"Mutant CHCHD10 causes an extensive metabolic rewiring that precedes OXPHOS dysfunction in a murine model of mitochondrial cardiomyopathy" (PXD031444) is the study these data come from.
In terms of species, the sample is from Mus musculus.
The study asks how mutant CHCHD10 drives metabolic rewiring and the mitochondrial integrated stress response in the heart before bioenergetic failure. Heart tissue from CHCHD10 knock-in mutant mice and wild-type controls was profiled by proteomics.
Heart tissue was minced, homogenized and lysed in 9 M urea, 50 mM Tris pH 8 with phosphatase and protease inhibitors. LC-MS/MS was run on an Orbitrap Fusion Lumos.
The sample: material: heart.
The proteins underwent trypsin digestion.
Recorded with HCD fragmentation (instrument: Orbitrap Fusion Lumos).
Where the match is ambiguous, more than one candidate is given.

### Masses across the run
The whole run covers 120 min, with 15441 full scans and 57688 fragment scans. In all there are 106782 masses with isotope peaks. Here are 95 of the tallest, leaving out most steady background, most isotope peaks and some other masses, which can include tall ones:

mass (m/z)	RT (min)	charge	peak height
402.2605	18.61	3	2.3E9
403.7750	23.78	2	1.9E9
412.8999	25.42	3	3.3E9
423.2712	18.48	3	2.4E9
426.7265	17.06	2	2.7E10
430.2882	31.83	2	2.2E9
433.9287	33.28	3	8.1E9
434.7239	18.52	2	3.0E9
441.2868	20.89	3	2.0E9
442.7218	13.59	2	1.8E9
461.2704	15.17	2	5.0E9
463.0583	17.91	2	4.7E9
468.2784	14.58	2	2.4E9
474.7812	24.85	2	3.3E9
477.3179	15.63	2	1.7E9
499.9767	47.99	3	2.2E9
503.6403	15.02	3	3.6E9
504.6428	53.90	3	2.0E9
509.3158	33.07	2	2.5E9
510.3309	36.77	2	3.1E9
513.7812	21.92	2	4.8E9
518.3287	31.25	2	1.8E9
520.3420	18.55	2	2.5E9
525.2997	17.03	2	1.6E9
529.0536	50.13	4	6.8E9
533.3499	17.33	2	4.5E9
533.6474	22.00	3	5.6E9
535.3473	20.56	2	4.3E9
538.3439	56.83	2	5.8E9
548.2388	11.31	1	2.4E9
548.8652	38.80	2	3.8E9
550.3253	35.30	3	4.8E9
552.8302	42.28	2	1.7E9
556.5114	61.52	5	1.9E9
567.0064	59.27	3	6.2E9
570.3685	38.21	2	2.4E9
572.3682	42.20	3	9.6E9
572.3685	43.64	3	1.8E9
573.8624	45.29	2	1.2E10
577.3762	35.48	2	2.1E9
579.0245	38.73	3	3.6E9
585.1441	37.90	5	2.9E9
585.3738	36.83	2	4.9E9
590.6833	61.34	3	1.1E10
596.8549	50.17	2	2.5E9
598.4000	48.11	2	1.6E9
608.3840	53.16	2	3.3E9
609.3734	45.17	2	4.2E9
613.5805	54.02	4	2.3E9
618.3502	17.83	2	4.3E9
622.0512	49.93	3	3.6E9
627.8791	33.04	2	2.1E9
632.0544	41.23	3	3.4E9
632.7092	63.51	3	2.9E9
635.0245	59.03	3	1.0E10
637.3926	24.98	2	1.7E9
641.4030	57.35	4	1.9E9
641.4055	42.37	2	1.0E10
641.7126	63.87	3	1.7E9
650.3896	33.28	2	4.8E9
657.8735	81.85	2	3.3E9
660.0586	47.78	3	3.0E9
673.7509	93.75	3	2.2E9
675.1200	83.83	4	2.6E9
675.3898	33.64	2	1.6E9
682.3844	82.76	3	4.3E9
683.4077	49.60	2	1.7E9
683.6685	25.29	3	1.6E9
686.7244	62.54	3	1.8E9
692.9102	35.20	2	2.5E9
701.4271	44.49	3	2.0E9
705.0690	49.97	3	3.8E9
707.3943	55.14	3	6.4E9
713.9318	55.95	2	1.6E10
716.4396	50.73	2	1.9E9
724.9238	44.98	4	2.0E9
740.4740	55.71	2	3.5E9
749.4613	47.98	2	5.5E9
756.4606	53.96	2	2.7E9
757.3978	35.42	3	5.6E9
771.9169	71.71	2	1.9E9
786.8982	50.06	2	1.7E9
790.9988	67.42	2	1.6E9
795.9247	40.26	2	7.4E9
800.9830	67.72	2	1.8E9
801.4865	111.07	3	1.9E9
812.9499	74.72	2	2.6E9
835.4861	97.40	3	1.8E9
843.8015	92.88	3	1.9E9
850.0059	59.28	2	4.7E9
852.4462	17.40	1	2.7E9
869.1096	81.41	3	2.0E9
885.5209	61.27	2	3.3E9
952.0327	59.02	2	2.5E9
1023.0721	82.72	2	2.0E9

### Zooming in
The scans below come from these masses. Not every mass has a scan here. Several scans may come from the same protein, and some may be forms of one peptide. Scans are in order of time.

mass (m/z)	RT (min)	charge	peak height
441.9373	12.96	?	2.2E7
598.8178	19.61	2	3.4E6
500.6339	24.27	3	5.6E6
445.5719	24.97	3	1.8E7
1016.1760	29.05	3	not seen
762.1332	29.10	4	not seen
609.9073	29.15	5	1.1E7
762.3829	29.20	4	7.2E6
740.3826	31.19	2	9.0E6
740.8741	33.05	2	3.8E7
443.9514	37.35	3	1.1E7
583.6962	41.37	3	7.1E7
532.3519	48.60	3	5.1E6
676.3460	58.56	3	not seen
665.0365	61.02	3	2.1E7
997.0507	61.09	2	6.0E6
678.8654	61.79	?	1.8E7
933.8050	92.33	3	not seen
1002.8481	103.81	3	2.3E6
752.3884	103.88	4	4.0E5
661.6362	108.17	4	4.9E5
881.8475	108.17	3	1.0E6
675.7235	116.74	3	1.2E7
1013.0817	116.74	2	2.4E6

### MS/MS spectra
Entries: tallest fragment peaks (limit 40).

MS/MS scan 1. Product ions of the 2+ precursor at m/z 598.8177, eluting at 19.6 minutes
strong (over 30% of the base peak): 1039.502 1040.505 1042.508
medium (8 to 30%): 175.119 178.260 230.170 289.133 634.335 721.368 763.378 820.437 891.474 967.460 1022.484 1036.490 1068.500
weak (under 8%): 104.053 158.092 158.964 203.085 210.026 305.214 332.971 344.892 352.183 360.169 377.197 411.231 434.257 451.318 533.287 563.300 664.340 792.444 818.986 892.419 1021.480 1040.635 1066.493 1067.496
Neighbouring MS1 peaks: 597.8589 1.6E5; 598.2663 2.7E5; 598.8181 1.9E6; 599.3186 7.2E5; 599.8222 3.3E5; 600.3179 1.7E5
Annotated peaks: 175.119 y1 +R, 377.197 y3 +AM, 533.287 y5 +GV, 634.335 y6 +T, 763.378 y7 +E, 434.257 b1 +[+304.2071]-E, 563.300 b2 +E, 721.368 b4 +TG, 820.437 b5 +V, 891.474 b6 +A, 158.092 y1-NH3, 289.133 y2-NH3, 360.169 y3-NH3, 792.444 a5, 104.053 imm. M, 305.214 intact tag
Proposed peptide: [+304.2071]-EETGVAMR
Certainty: 99%

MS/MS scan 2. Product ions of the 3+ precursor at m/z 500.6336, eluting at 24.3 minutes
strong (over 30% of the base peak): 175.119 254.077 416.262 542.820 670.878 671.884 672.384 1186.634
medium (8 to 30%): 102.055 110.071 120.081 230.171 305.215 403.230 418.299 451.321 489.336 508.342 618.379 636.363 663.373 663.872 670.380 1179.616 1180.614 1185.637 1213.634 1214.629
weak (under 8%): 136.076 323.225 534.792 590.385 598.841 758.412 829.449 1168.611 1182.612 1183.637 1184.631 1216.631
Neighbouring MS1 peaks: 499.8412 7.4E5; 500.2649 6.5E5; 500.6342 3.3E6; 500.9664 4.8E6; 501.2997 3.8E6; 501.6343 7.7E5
Annotated peaks: 175.119 y1 +R, 416.262 y3 +IQ, 542.820 b4 2+, 305.215 intact tag
Proposed peptide: [+304.2071]-MK[+304.2071]TDIQR
Certainty: 90%

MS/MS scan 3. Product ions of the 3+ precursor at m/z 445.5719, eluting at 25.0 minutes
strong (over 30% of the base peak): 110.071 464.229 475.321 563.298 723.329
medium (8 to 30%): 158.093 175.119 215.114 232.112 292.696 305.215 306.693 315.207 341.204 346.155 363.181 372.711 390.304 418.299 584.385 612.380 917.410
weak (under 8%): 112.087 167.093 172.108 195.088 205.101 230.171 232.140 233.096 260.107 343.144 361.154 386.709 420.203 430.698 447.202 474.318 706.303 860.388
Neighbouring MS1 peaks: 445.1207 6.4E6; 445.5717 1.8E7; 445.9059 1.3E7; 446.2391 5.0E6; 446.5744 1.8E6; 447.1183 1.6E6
Annotated peaks: 175.119 y1 +R, 232.140 y2 +G, 363.181 y3 +M, 464.229 y4 +T, 563.298 y5 +V, 723.329 y6 +C[+57.0215], 860.388 y7 +H, 430.698 y7 2+, 917.410 y8 +G, 418.299 b1 +[+304.2071]-L, 475.321 b2 +G, 612.380 b3 +H, 306.693 b3 2+, 386.709 b4 2+ +C[+57.0215], 158.093 y1-NH3, 215.114 y2-NH3, 346.155 y3-NH3, 447.202 y4-NH3, 706.303 y6-NH3, 390.304 a1, 584.385 a3, 167.093 internal GH-CO, 195.088 internal GH, 205.101 internal TM-CO, 232.112 internal C[+57.0215]V-CO, 233.096 internal TM, 260.107 internal C[+57.0215]V, 343.144 internal C[+57.0215]VT-H2O, 361.154 internal C[+57.0215]VT, 110.071 imm. H, 112.087 imm. R-NH3, 305.215 intact tag
Proposed peptide: [+304.2071]-LGHC[+57.0215]VTMGR
Certainty: 99%

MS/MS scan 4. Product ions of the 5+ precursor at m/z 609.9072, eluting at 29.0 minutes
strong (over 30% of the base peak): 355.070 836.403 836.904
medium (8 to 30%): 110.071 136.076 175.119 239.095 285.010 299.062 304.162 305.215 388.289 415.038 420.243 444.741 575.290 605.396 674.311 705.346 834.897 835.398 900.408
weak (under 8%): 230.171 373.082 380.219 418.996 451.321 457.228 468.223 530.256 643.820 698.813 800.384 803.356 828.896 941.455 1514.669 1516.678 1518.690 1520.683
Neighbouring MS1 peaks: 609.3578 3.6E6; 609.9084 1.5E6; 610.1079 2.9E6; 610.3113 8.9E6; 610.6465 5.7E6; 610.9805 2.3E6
Annotated peaks: 175.119 y1 +R, 304.162 y2 +E, 530.256 y4 +PE, 674.311 y6 +GS, 803.356 y7 +E, 900.408 y8 +P, 420.243 b1 +[+304.2071]-D, 468.223 b5 2+, 575.290 b7 2+ +IT, 643.820 b8 2+ +H, 110.071 imm. H, 136.076 imm. Y, 305.215 intact tag
Proposed peptide: [+304.2071]-DDREDITHTYK[+304.2071]YPEGSPEER
Certainty: 99%

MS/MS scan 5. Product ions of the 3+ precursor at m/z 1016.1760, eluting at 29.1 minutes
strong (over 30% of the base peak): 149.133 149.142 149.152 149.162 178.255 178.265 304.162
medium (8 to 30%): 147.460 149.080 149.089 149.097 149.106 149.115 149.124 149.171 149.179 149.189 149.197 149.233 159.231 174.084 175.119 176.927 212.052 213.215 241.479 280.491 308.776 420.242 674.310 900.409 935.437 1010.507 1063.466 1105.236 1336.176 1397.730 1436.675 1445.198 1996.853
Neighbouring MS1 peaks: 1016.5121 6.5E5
Annotated peaks: 175.119 y1 +R, 304.162 y2 +E, 674.310 y6, 900.409 y8 +PE, 1063.466 y9 +Y, 420.242 b1 +[+304.2071]-D, 935.437 b5
Proposed peptide: [+304.2071]-DDREDITHTYK[+304.2071]YPEGSPEER at M+1
Certainty: 90%

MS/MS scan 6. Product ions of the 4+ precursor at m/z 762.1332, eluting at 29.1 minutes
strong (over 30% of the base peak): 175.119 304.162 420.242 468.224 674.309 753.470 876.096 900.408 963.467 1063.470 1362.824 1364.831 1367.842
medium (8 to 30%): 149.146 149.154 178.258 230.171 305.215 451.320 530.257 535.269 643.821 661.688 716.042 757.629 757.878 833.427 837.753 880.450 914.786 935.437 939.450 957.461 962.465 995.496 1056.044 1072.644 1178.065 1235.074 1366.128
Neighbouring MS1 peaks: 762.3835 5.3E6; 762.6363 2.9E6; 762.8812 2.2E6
The same neutral mass as scan 4, in a different charge state and at about the same time. The peaks in common include scan 4's b1, b5 2+, b8 2+, y1, y2, y4, y6 and y8.
Annotated peaks: 175.119 y1 +R, 304.162 y2 +E, 530.257 y4 +PE, 674.309 y6 +GS, 900.408 y8 +PE, 1063.470 y9 +Y, 880.450 y12 2+ +TYK[+304.2071], 1056.044 y15 2+ +ITH, 837.753 y18 3+ +RED, 876.096 y19 3+ +D, 420.242 b1 +[+304.2071]-D, 535.269 b2 +D, 935.437 b5 +RED, 468.224 b5 2+, 643.821 b8 2+ +ITH, 661.688 b11 3+ +TYK[+304.2071], 716.042 b12 3+ +Y, 914.786 b18 3+, 757.629 p-H2O 4+, 757.878 p-NH3 4+, 305.215 intact tag
Proposed peptide: [+304.2071]-DDREDITHTYK[+304.2071]YPEGSPEER
Certainty: 99%

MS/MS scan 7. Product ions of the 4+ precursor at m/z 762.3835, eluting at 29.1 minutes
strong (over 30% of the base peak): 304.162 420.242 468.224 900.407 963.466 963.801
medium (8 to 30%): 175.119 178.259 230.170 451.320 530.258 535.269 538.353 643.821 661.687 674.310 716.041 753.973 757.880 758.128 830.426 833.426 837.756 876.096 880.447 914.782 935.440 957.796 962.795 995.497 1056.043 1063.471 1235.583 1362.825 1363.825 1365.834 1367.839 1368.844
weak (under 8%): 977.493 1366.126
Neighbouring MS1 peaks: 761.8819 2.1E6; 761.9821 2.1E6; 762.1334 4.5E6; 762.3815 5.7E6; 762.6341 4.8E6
Annotated peaks: 175.119 y1 +R, 304.162 y2 +E, 530.258 y4 +PE, 674.310 y6 +GS, 900.407 y8 +PE, 1063.471 y9 +Y, 880.447 y12 2+ +TYK[+304.2071], 1056.043 y15 2+ +ITH, 837.756 y18 3+ +RED, 876.096 y19 3+ +D, 420.242 b1 +[+304.2071]-D, 535.269 b2 +D, 935.440 b5 +RED, 468.224 b5 2+, 643.821 b8 2+ +ITH, 661.687 b11 3+ +TYK[+304.2071], 716.041 b12 3+ +Y, 914.782 b18 3+, 957.796 b19 3+ +E, 757.880 p-NH3 4+, 758.128 p-NH3 4+ isotope
Proposed peptide: [+304.2071]-DDREDITHTYK[+304.2071]YPEGSPEER at M+1
Certainty: 99%

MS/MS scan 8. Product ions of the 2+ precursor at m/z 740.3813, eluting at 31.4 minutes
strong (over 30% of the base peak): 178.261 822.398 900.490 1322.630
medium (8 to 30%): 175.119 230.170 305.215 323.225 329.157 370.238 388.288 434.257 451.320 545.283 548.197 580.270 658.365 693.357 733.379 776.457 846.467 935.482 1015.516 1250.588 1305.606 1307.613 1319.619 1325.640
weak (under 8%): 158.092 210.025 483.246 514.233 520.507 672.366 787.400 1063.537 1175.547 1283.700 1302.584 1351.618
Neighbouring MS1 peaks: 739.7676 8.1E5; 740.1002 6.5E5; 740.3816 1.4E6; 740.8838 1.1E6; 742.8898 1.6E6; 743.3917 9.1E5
Annotated peaks: 175.119 y1 +R, 545.283 y5, 658.365 y6 +I, 787.400 y7 +E, 900.490 y8 +L, 1015.516 y9 +D, 580.270 b2 +[+304.2071]-C[+57.0215]D, 693.357 b3 +L, 822.398 b4 +E, 935.482 b5 +I, 1063.537 b6 +Q, 158.092 y1-NH3, 329.157 y3-NH3, 305.215 intact tag
Proposed peptide: [+304.2071]-C[+57.0215]DLEIQANGR
Certainty: 99%

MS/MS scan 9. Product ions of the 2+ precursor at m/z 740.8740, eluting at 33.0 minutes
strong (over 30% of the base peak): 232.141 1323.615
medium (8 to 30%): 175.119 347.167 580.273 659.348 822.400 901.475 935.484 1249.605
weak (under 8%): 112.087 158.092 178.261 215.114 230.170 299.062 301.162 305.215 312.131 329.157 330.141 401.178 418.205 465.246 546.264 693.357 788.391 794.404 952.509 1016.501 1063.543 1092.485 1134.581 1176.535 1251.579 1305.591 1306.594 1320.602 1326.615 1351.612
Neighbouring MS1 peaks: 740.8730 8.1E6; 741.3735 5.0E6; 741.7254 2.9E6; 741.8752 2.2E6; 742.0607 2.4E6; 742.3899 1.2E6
Against scan 8, the neutral mass is about 0.99 Da heavier. Recurring here: scan 8's b2, b3, b4, b5, b6 and y1. Moved by the same mass: scan 8's y5 to 546.264, y6 to 659.348, y7 to 788.391, y8 to 901.475, y9 to 1016.501.
Annotated peaks: 175.119 y1 +R, 232.141 y2 +G, 347.167 y3 +N[+0.9840], 418.205 y4 +A, 546.264 y5 +Q, 659.348 y6 +I, 788.391 y7 +E, 901.475 y8 +L, 1016.501 y9 +D, 465.246 b1 +[+304.2071]-C[+57.0215], 580.273 b2 +D, 693.357 b3 +L, 822.400 b4 +E, 935.484 b5 +I, 1063.543 b6 +Q, 1134.581 b7 +A, 1249.605 b8 +N[+0.9840], 158.092 y1-NH3, 215.114 y2-NH3, 329.157 y3-H2O, 330.141 y3-NH3, 401.178 y4-NH3, 794.404 a4, 112.087 imm. R-NH3, 305.215 intact tag
Proposed peptide: [+304.2071]-C[+57.0215]DLEIQAN[+0.9840]GR
Certainty: 99%

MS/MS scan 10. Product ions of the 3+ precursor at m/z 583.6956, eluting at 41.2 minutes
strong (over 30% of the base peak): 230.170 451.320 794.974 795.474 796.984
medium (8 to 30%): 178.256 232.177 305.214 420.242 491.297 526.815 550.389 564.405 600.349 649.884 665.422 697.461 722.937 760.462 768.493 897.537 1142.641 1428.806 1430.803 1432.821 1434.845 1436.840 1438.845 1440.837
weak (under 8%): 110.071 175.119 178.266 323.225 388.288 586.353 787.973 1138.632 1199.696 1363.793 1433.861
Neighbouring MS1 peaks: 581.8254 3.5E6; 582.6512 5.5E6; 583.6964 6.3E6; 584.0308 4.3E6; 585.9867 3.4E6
Annotated peaks: 451.320 y1 +K[+304.2071], 550.389 y2 +V, 697.461 y3 +F, 768.493 y4 +A, 897.537 y5 +E, 665.422 y6 2+ +K[+304.2071], 420.242 b1 +[+304.2071]-D, 491.297 b3 2+ +K[+304.2071]E, 526.815 b4 2+ +A, 1199.696 b5 +F, 600.349 b5 2+, 649.884 b6 2+ +V, 305.214 intact tag
Proposed peptide: [+304.2071]-DK[+304.2071]EAFVK[+304.2071]
Certainty: 99%

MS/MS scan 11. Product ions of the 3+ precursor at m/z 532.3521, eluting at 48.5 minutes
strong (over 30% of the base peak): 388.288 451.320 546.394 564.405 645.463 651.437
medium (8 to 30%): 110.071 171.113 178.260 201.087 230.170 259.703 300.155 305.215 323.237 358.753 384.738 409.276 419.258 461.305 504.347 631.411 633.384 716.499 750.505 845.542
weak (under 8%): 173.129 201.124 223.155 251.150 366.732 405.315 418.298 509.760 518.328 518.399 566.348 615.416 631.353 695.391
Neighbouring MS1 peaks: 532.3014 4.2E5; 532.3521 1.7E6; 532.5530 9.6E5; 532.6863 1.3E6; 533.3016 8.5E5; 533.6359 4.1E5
Annotated peaks: 451.320 y1 +K[+304.2071], 564.405 y2 +L, 651.437 y3 +S, 750.505 y4 +V, 546.394 b2 +K[+304.2071]L, 645.463 b3 +V, 323.237 b3 2+, 716.499 b4 +A, 358.753 b4 2+, 845.542 b5 +E, 405.315 a1, 518.399 a2, 171.113 internal VA, 173.129 internal SL-CO, 201.087 internal AE, 201.124 internal SL, 300.155 internal VAE, 305.215 intact tag
Proposed peptide: K[+304.2071]LVAEVSLK[+304.2071]
Certainty: 95%

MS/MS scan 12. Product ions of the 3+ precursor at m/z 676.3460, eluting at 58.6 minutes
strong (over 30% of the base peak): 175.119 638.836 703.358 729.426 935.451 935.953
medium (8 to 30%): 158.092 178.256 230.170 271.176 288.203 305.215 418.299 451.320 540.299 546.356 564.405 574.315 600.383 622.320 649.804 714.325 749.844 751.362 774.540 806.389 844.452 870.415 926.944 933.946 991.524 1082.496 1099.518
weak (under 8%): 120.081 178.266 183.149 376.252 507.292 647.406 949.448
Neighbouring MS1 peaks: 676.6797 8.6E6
Annotated peaks: 175.119 y1 +R, 288.203 y2 +L, 600.383 y5 +AIQ, 729.426 y6 +E, 844.452 y7 +D, 991.524 y8 +F, 574.315 y9 2+ +R, 638.836 y10 2+ +E, 703.358 y11 2+ +E, 376.252 b1 +[+304.2071]-A, 507.292 b2 +M, 622.320 b3 +D, 751.362 b4 +E, 649.804 b8 2+, 714.325 b9 2+ +E, 749.844 b10 2+ +A, 806.389 b11 2+ +I, 870.415 b12 2+ +Q, 158.092 y1-NH3, 271.176 y2-NH3, 120.081 imm. F, 305.215 intact tag
Proposed peptide: [+304.2071]-AMDEERFDEAIQLR
Certainty: 99%

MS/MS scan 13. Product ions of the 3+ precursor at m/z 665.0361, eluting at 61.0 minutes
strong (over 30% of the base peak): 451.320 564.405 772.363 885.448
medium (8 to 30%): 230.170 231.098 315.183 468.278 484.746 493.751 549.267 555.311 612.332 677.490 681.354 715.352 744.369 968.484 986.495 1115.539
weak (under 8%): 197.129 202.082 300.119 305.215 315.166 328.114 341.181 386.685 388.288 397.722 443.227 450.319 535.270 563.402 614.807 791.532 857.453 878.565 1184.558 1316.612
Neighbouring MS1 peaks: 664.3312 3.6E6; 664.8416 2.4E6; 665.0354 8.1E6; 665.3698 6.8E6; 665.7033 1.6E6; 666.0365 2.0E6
Annotated peaks: 451.320 y1 +K[+304.2071], 564.405 y2 +I, 677.490 y3 +L, 791.532 y4 +N, 878.565 y5 +S, 468.278 b1 +[+304.2071]-Y, 555.311 b2 +S, 612.332 b3 +G, 772.363 b4 +C[+57.0215], 885.448 b5 +L, 986.495 b6 +T, 1115.539 b7 +E, 1316.612 b9 +SN, 968.484 b6-H2O, 1184.558 b8-H2O, 744.369 a4, 857.453 a5, 202.082 internal SN, 231.098 internal TE, 315.166 internal SNL, 305.215 intact tag
Proposed peptide: [+304.2071]-YSGC[+57.0215]LTESNLIK[+304.2071]
Certainty: 99%

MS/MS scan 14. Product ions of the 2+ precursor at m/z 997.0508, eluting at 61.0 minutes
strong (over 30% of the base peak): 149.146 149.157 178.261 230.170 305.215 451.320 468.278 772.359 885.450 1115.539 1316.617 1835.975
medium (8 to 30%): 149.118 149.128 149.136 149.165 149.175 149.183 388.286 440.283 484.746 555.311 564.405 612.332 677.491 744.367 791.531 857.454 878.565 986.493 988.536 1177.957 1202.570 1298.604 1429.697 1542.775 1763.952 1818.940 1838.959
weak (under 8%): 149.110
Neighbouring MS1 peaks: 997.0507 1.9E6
The same neutral mass as scan 13, at another charge and at about the same time. Shared peaks include scan 13's b6, b7, b9, y1, y2, y3, y4 and y5.
Annotated peaks: 451.320 y1 +K[+304.2071], 564.405 y2 +I, 677.491 y3 +L, 791.531 y4 +N, 878.565 y5 +S, 468.278 b1 +[+304.2071]-Y, 555.311 b2 +S, 612.332 b3 +G, 772.359 b4 +C[+57.0215], 885.450 b5 +L, 986.493 b6 +T, 1115.539 b7 +E, 1202.570 b8 +S, 1316.617 b9 +N, 1429.697 b10 +L, 1542.775 b11 +I, 1298.604 b9-H2O, 440.283 a1, 744.367 a4, 857.454 a5, 988.536 p-NH3 2+, 305.215 intact tag
Proposed peptide: [+304.2071]-YSGC[+57.0215]LTESNLIK[+304.2071]
Certainty: 99%

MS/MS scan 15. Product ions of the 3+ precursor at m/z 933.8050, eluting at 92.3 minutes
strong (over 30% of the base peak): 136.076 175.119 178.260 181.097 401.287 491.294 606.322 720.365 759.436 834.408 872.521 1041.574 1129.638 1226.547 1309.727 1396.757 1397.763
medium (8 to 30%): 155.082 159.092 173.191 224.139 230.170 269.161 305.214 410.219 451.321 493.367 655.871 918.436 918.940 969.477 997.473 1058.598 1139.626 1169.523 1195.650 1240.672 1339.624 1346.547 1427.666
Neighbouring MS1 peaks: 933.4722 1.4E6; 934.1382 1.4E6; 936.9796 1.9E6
Annotated peaks: 175.119 y1 +R, 401.287 y3 +IL, 759.436 y7, 872.521 y8 +I, 1058.598 y9 +W, 1129.638 y10 +A, 491.294 b1 +[+304.2071]-W, 606.322 b2 +D, 720.365 b3 +N, 834.408 b4 +N, 997.473 b5 +Y, 1169.523 b7 +GD, 1226.547 b8 +G, 1339.624 b9 +I, 1041.574 y9-NH3, 1309.727 y12-CH4SO, 1396.757 y13-CH4SO, 969.477 a5, 136.076 imm. Y, 159.092 imm. W, 305.214 intact tag, 1397.763 y13-CH4SO isotope
Proposed peptide: [+304.2071]-WDNNYGDGISPM[+15.9949]AWIGSVDILR
Certainty: 90%

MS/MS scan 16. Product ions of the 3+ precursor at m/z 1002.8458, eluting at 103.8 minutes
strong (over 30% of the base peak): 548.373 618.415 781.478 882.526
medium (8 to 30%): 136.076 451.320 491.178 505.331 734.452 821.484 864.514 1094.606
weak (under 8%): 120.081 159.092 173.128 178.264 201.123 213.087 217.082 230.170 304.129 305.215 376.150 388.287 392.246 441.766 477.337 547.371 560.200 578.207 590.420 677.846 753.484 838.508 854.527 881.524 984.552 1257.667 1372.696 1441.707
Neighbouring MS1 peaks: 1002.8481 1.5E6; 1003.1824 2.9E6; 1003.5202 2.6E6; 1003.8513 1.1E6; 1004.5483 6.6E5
Annotated peaks: 451.320 y1 +K[+304.2071], 548.373 y2 +P, 734.452 y3 +W, 821.484 y4 +S, 984.552 y5 +Y, 392.246 b1 +[+304.2071]-S, 505.331 b2 +L, 618.415 b3 +I, 781.478 b4 +Y, 882.526 b5 +T, 1094.606 b7 +PD, 1257.667 b8 +Y, 1372.696 b9 +D, 864.514 b5-H2O, 1441.707 b10-H2O, 477.337 a2, 590.420 a3, 753.484 a4, 854.527 a5, 173.128 internal SL-CO, 201.123 internal SL, 213.087 internal PD, 217.082 internal DT, 376.150 internal PDY, 491.178 internal PDYD, 578.207 internal PDYDS, 120.081 imm. F, 136.076 imm. Y, 159.092 imm. W, 305.215 intact tag
Proposed peptide: [+304.2071]-SLIYTPDYDSFSLDTYSWPK[+304.2071]
Certainty: 99%

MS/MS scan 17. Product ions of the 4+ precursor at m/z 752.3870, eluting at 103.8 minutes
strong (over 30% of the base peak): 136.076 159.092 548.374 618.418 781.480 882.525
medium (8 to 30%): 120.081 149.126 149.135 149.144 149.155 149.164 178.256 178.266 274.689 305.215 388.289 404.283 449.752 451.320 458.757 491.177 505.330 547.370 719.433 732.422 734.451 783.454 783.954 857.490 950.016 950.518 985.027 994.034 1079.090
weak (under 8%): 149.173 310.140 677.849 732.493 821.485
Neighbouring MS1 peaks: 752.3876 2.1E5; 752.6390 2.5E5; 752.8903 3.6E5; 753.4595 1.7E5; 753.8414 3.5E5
The same neutral mass as scan 16, at another charge and at about the same time. Recurring here: scan 16's b2, b3, b4, b5, y1, y2, y3 and y4.
Annotated peaks: 451.320 y1 +K[+304.2071], 548.374 y2 +P, 274.689 y2 2+, 734.451 y3 +W, 821.485 y4 +S, 505.330 b2 +[+304.2071]-SL, 618.418 b3 +I, 781.480 b4 +Y, 882.525 b5 +T, 491.177 internal PDYD, 120.081 imm. F, 136.076 imm. Y, 159.092 imm. W, 305.215 intact tag
Proposed peptide: [+304.2071]-SLIYTPDYDSFSLDTYSWPK[+304.2071]
Certainty: 90%

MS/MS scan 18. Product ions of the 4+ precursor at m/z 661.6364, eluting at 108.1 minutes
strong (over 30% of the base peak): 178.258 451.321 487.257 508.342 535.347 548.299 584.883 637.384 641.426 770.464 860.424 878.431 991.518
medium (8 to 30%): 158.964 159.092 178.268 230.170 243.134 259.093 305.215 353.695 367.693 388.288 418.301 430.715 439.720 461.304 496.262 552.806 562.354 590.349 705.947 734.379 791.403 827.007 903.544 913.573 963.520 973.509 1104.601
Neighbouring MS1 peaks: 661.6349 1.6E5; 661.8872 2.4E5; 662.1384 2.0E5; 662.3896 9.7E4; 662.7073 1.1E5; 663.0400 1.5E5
Annotated peaks: 451.321 y1 +K[+304.2071], 508.342 y2 +G, 637.384 y3 +E, 535.347 y4 2+ +K[+304.2071], 584.883 y5 2+ +V, 641.426 y6 2+ +L, 705.947 y7 2+ +E, 770.464 y8 2+ +E, 827.007 y9 2+ +L, 548.299 b2 +[+304.2071]-NE, 734.379 b3 +W, 791.403 b4 +G, 878.431 b5 +S, 991.518 b6 +L, 1104.601 b7 +L, 860.424 b5-H2O, 973.509 b6-H2O, 963.520 a6, 243.134 internal LE, 259.093 internal EE, 562.354 internal K[+304.2071]E, 159.092 imm. W, 305.215 intact tag
Proposed peptide: [+304.2071]-NEWGSLLEELVK[+304.2071]EGK[+304.2071]
Certainty: 99%

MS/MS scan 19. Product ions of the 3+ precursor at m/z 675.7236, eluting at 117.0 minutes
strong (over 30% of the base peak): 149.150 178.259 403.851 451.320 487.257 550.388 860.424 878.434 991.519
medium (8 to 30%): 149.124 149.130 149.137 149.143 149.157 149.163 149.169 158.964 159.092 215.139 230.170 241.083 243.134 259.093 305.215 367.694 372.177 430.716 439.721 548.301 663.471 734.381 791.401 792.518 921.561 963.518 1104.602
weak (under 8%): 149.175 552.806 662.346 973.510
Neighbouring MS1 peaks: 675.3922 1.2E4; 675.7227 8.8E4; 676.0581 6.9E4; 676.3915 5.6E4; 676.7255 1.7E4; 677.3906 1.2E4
Relative to scan 18, this peptide measures about 618.37 Da lighter. Recurring here: that scan's b2, b3, b4, b5, b6, b7 and y1.
Annotated peaks: 451.320 y1 +K[+304.2071], 550.388 y2 +V, 663.471 y3 +L, 792.518 y4 +E, 921.561 y5 +E, 548.301 b2 +[+304.2071]-NE, 734.381 b3 +W, 791.401 b4 +G, 878.434 b5 +S, 991.519 b6 +L, 1104.602 b7 +L, 860.424 b5-H2O, 973.510 b6-H2O, 963.518 a6, 215.139 internal LE-CO, 241.083 internal EE-H2O, 243.134 internal LE, 259.093 internal EE, 372.177 internal LEE, 159.092 imm. W, 305.215 intact tag
Proposed peptide: [+304.2071]-NEWGSLLEELVK[+304.2071]
Certainty: 99%

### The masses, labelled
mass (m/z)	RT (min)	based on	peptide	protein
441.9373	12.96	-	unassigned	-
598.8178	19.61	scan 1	[+304.2071]-EETGVAMR	Tgm2
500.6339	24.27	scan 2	[+304.2071]-MK[+304.2071]TDIQR	Pfkl
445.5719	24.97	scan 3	[+304.2071]-LGHC[+57.0215]VTMGR	Acot7
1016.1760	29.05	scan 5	[+304.2071]-DDREDITHTYK[+304.2071]YPEGSPEER at M+1	Tgm2
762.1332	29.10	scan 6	[+304.2071]-DDREDITHTYK[+304.2071]YPEGSPEER	Tgm2
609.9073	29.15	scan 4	[+304.2071]-DDREDITHTYK[+304.2071]YPEGSPEER	Tgm2
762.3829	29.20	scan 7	[+304.2071]-DDREDITHTYK[+304.2071]YPEGSPEER at M+1	Tgm2
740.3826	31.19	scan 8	[+304.2071]-C[+57.0215]DLEIQANGR	Tgm2
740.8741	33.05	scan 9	[+304.2071]-C[+57.0215]DLEIQAN[+0.9840]GR	Tgm2
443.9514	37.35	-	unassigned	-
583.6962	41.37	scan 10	[+304.2071]-DK[+304.2071]EAFVK[+304.2071]	Me3
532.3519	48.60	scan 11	K[+304.2071]LVAEVSLK[+304.2071]	Tgm2
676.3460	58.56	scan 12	[+304.2071]-AMDEERFDEAIQLR	Pfkl
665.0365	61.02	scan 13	[+304.2071]-YSGC[+57.0215]LTESNLIK[+304.2071]	Tgm2
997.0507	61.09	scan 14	[+304.2071]-YSGC[+57.0215]LTESNLIK[+304.2071]	Tgm2
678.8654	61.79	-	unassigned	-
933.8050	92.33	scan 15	[+304.2071]-WDNNYGDGISPM[+15.9949]AWIGSVDILR	Tgm2
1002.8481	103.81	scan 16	[+304.2071]-SLIYTPDYDSFSLDTYSWPK[+304.2071]	Me3
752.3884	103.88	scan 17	[+304.2071]-SLIYTPDYDSFSLDTYSWPK[+304.2071]	Me3
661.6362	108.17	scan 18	[+304.2071]-NEWGSLLEELVK[+304.2071]EGK[+304.2071]	Pfkl
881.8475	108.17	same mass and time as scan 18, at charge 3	[+304.2071]-NEWGSLLEELVK[+304.2071]EGK[+304.2071]	Pfkl
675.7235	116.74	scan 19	[+304.2071]-NEWGSLLEELVK[+304.2071]	Pfkl
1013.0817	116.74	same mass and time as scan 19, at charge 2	[+304.2071]-NEWGSLLEELVK[+304.2071]	Pfkl

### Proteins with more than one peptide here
- Scans 1, 4, 5, 6, 7, 8, 9, 11, 13, 14 and 15: 6 peptides of Protein-glutamine gamma-glutamyltransferase 2 (Tgm2, P21981). These scans cover residues 10-19, 241-262, 434-453, 469-476, 550-561 and 601-609 of its 686 residues.
- Scans 2, 12, 18 and 19: 4 peptides of ATP-dependent 6-phosphofructokinase, liver type (Pfkl, P12382). These scans cover residues 130-144, 361-374 and 615-621 of its 780 residues.
- Scans 10, 16 and 17: 2 peptides of NADP-dependent malic enzyme, mitochondrial (Me3, Q8BMF3). These scans cover residues 570-596 of its 604 residues.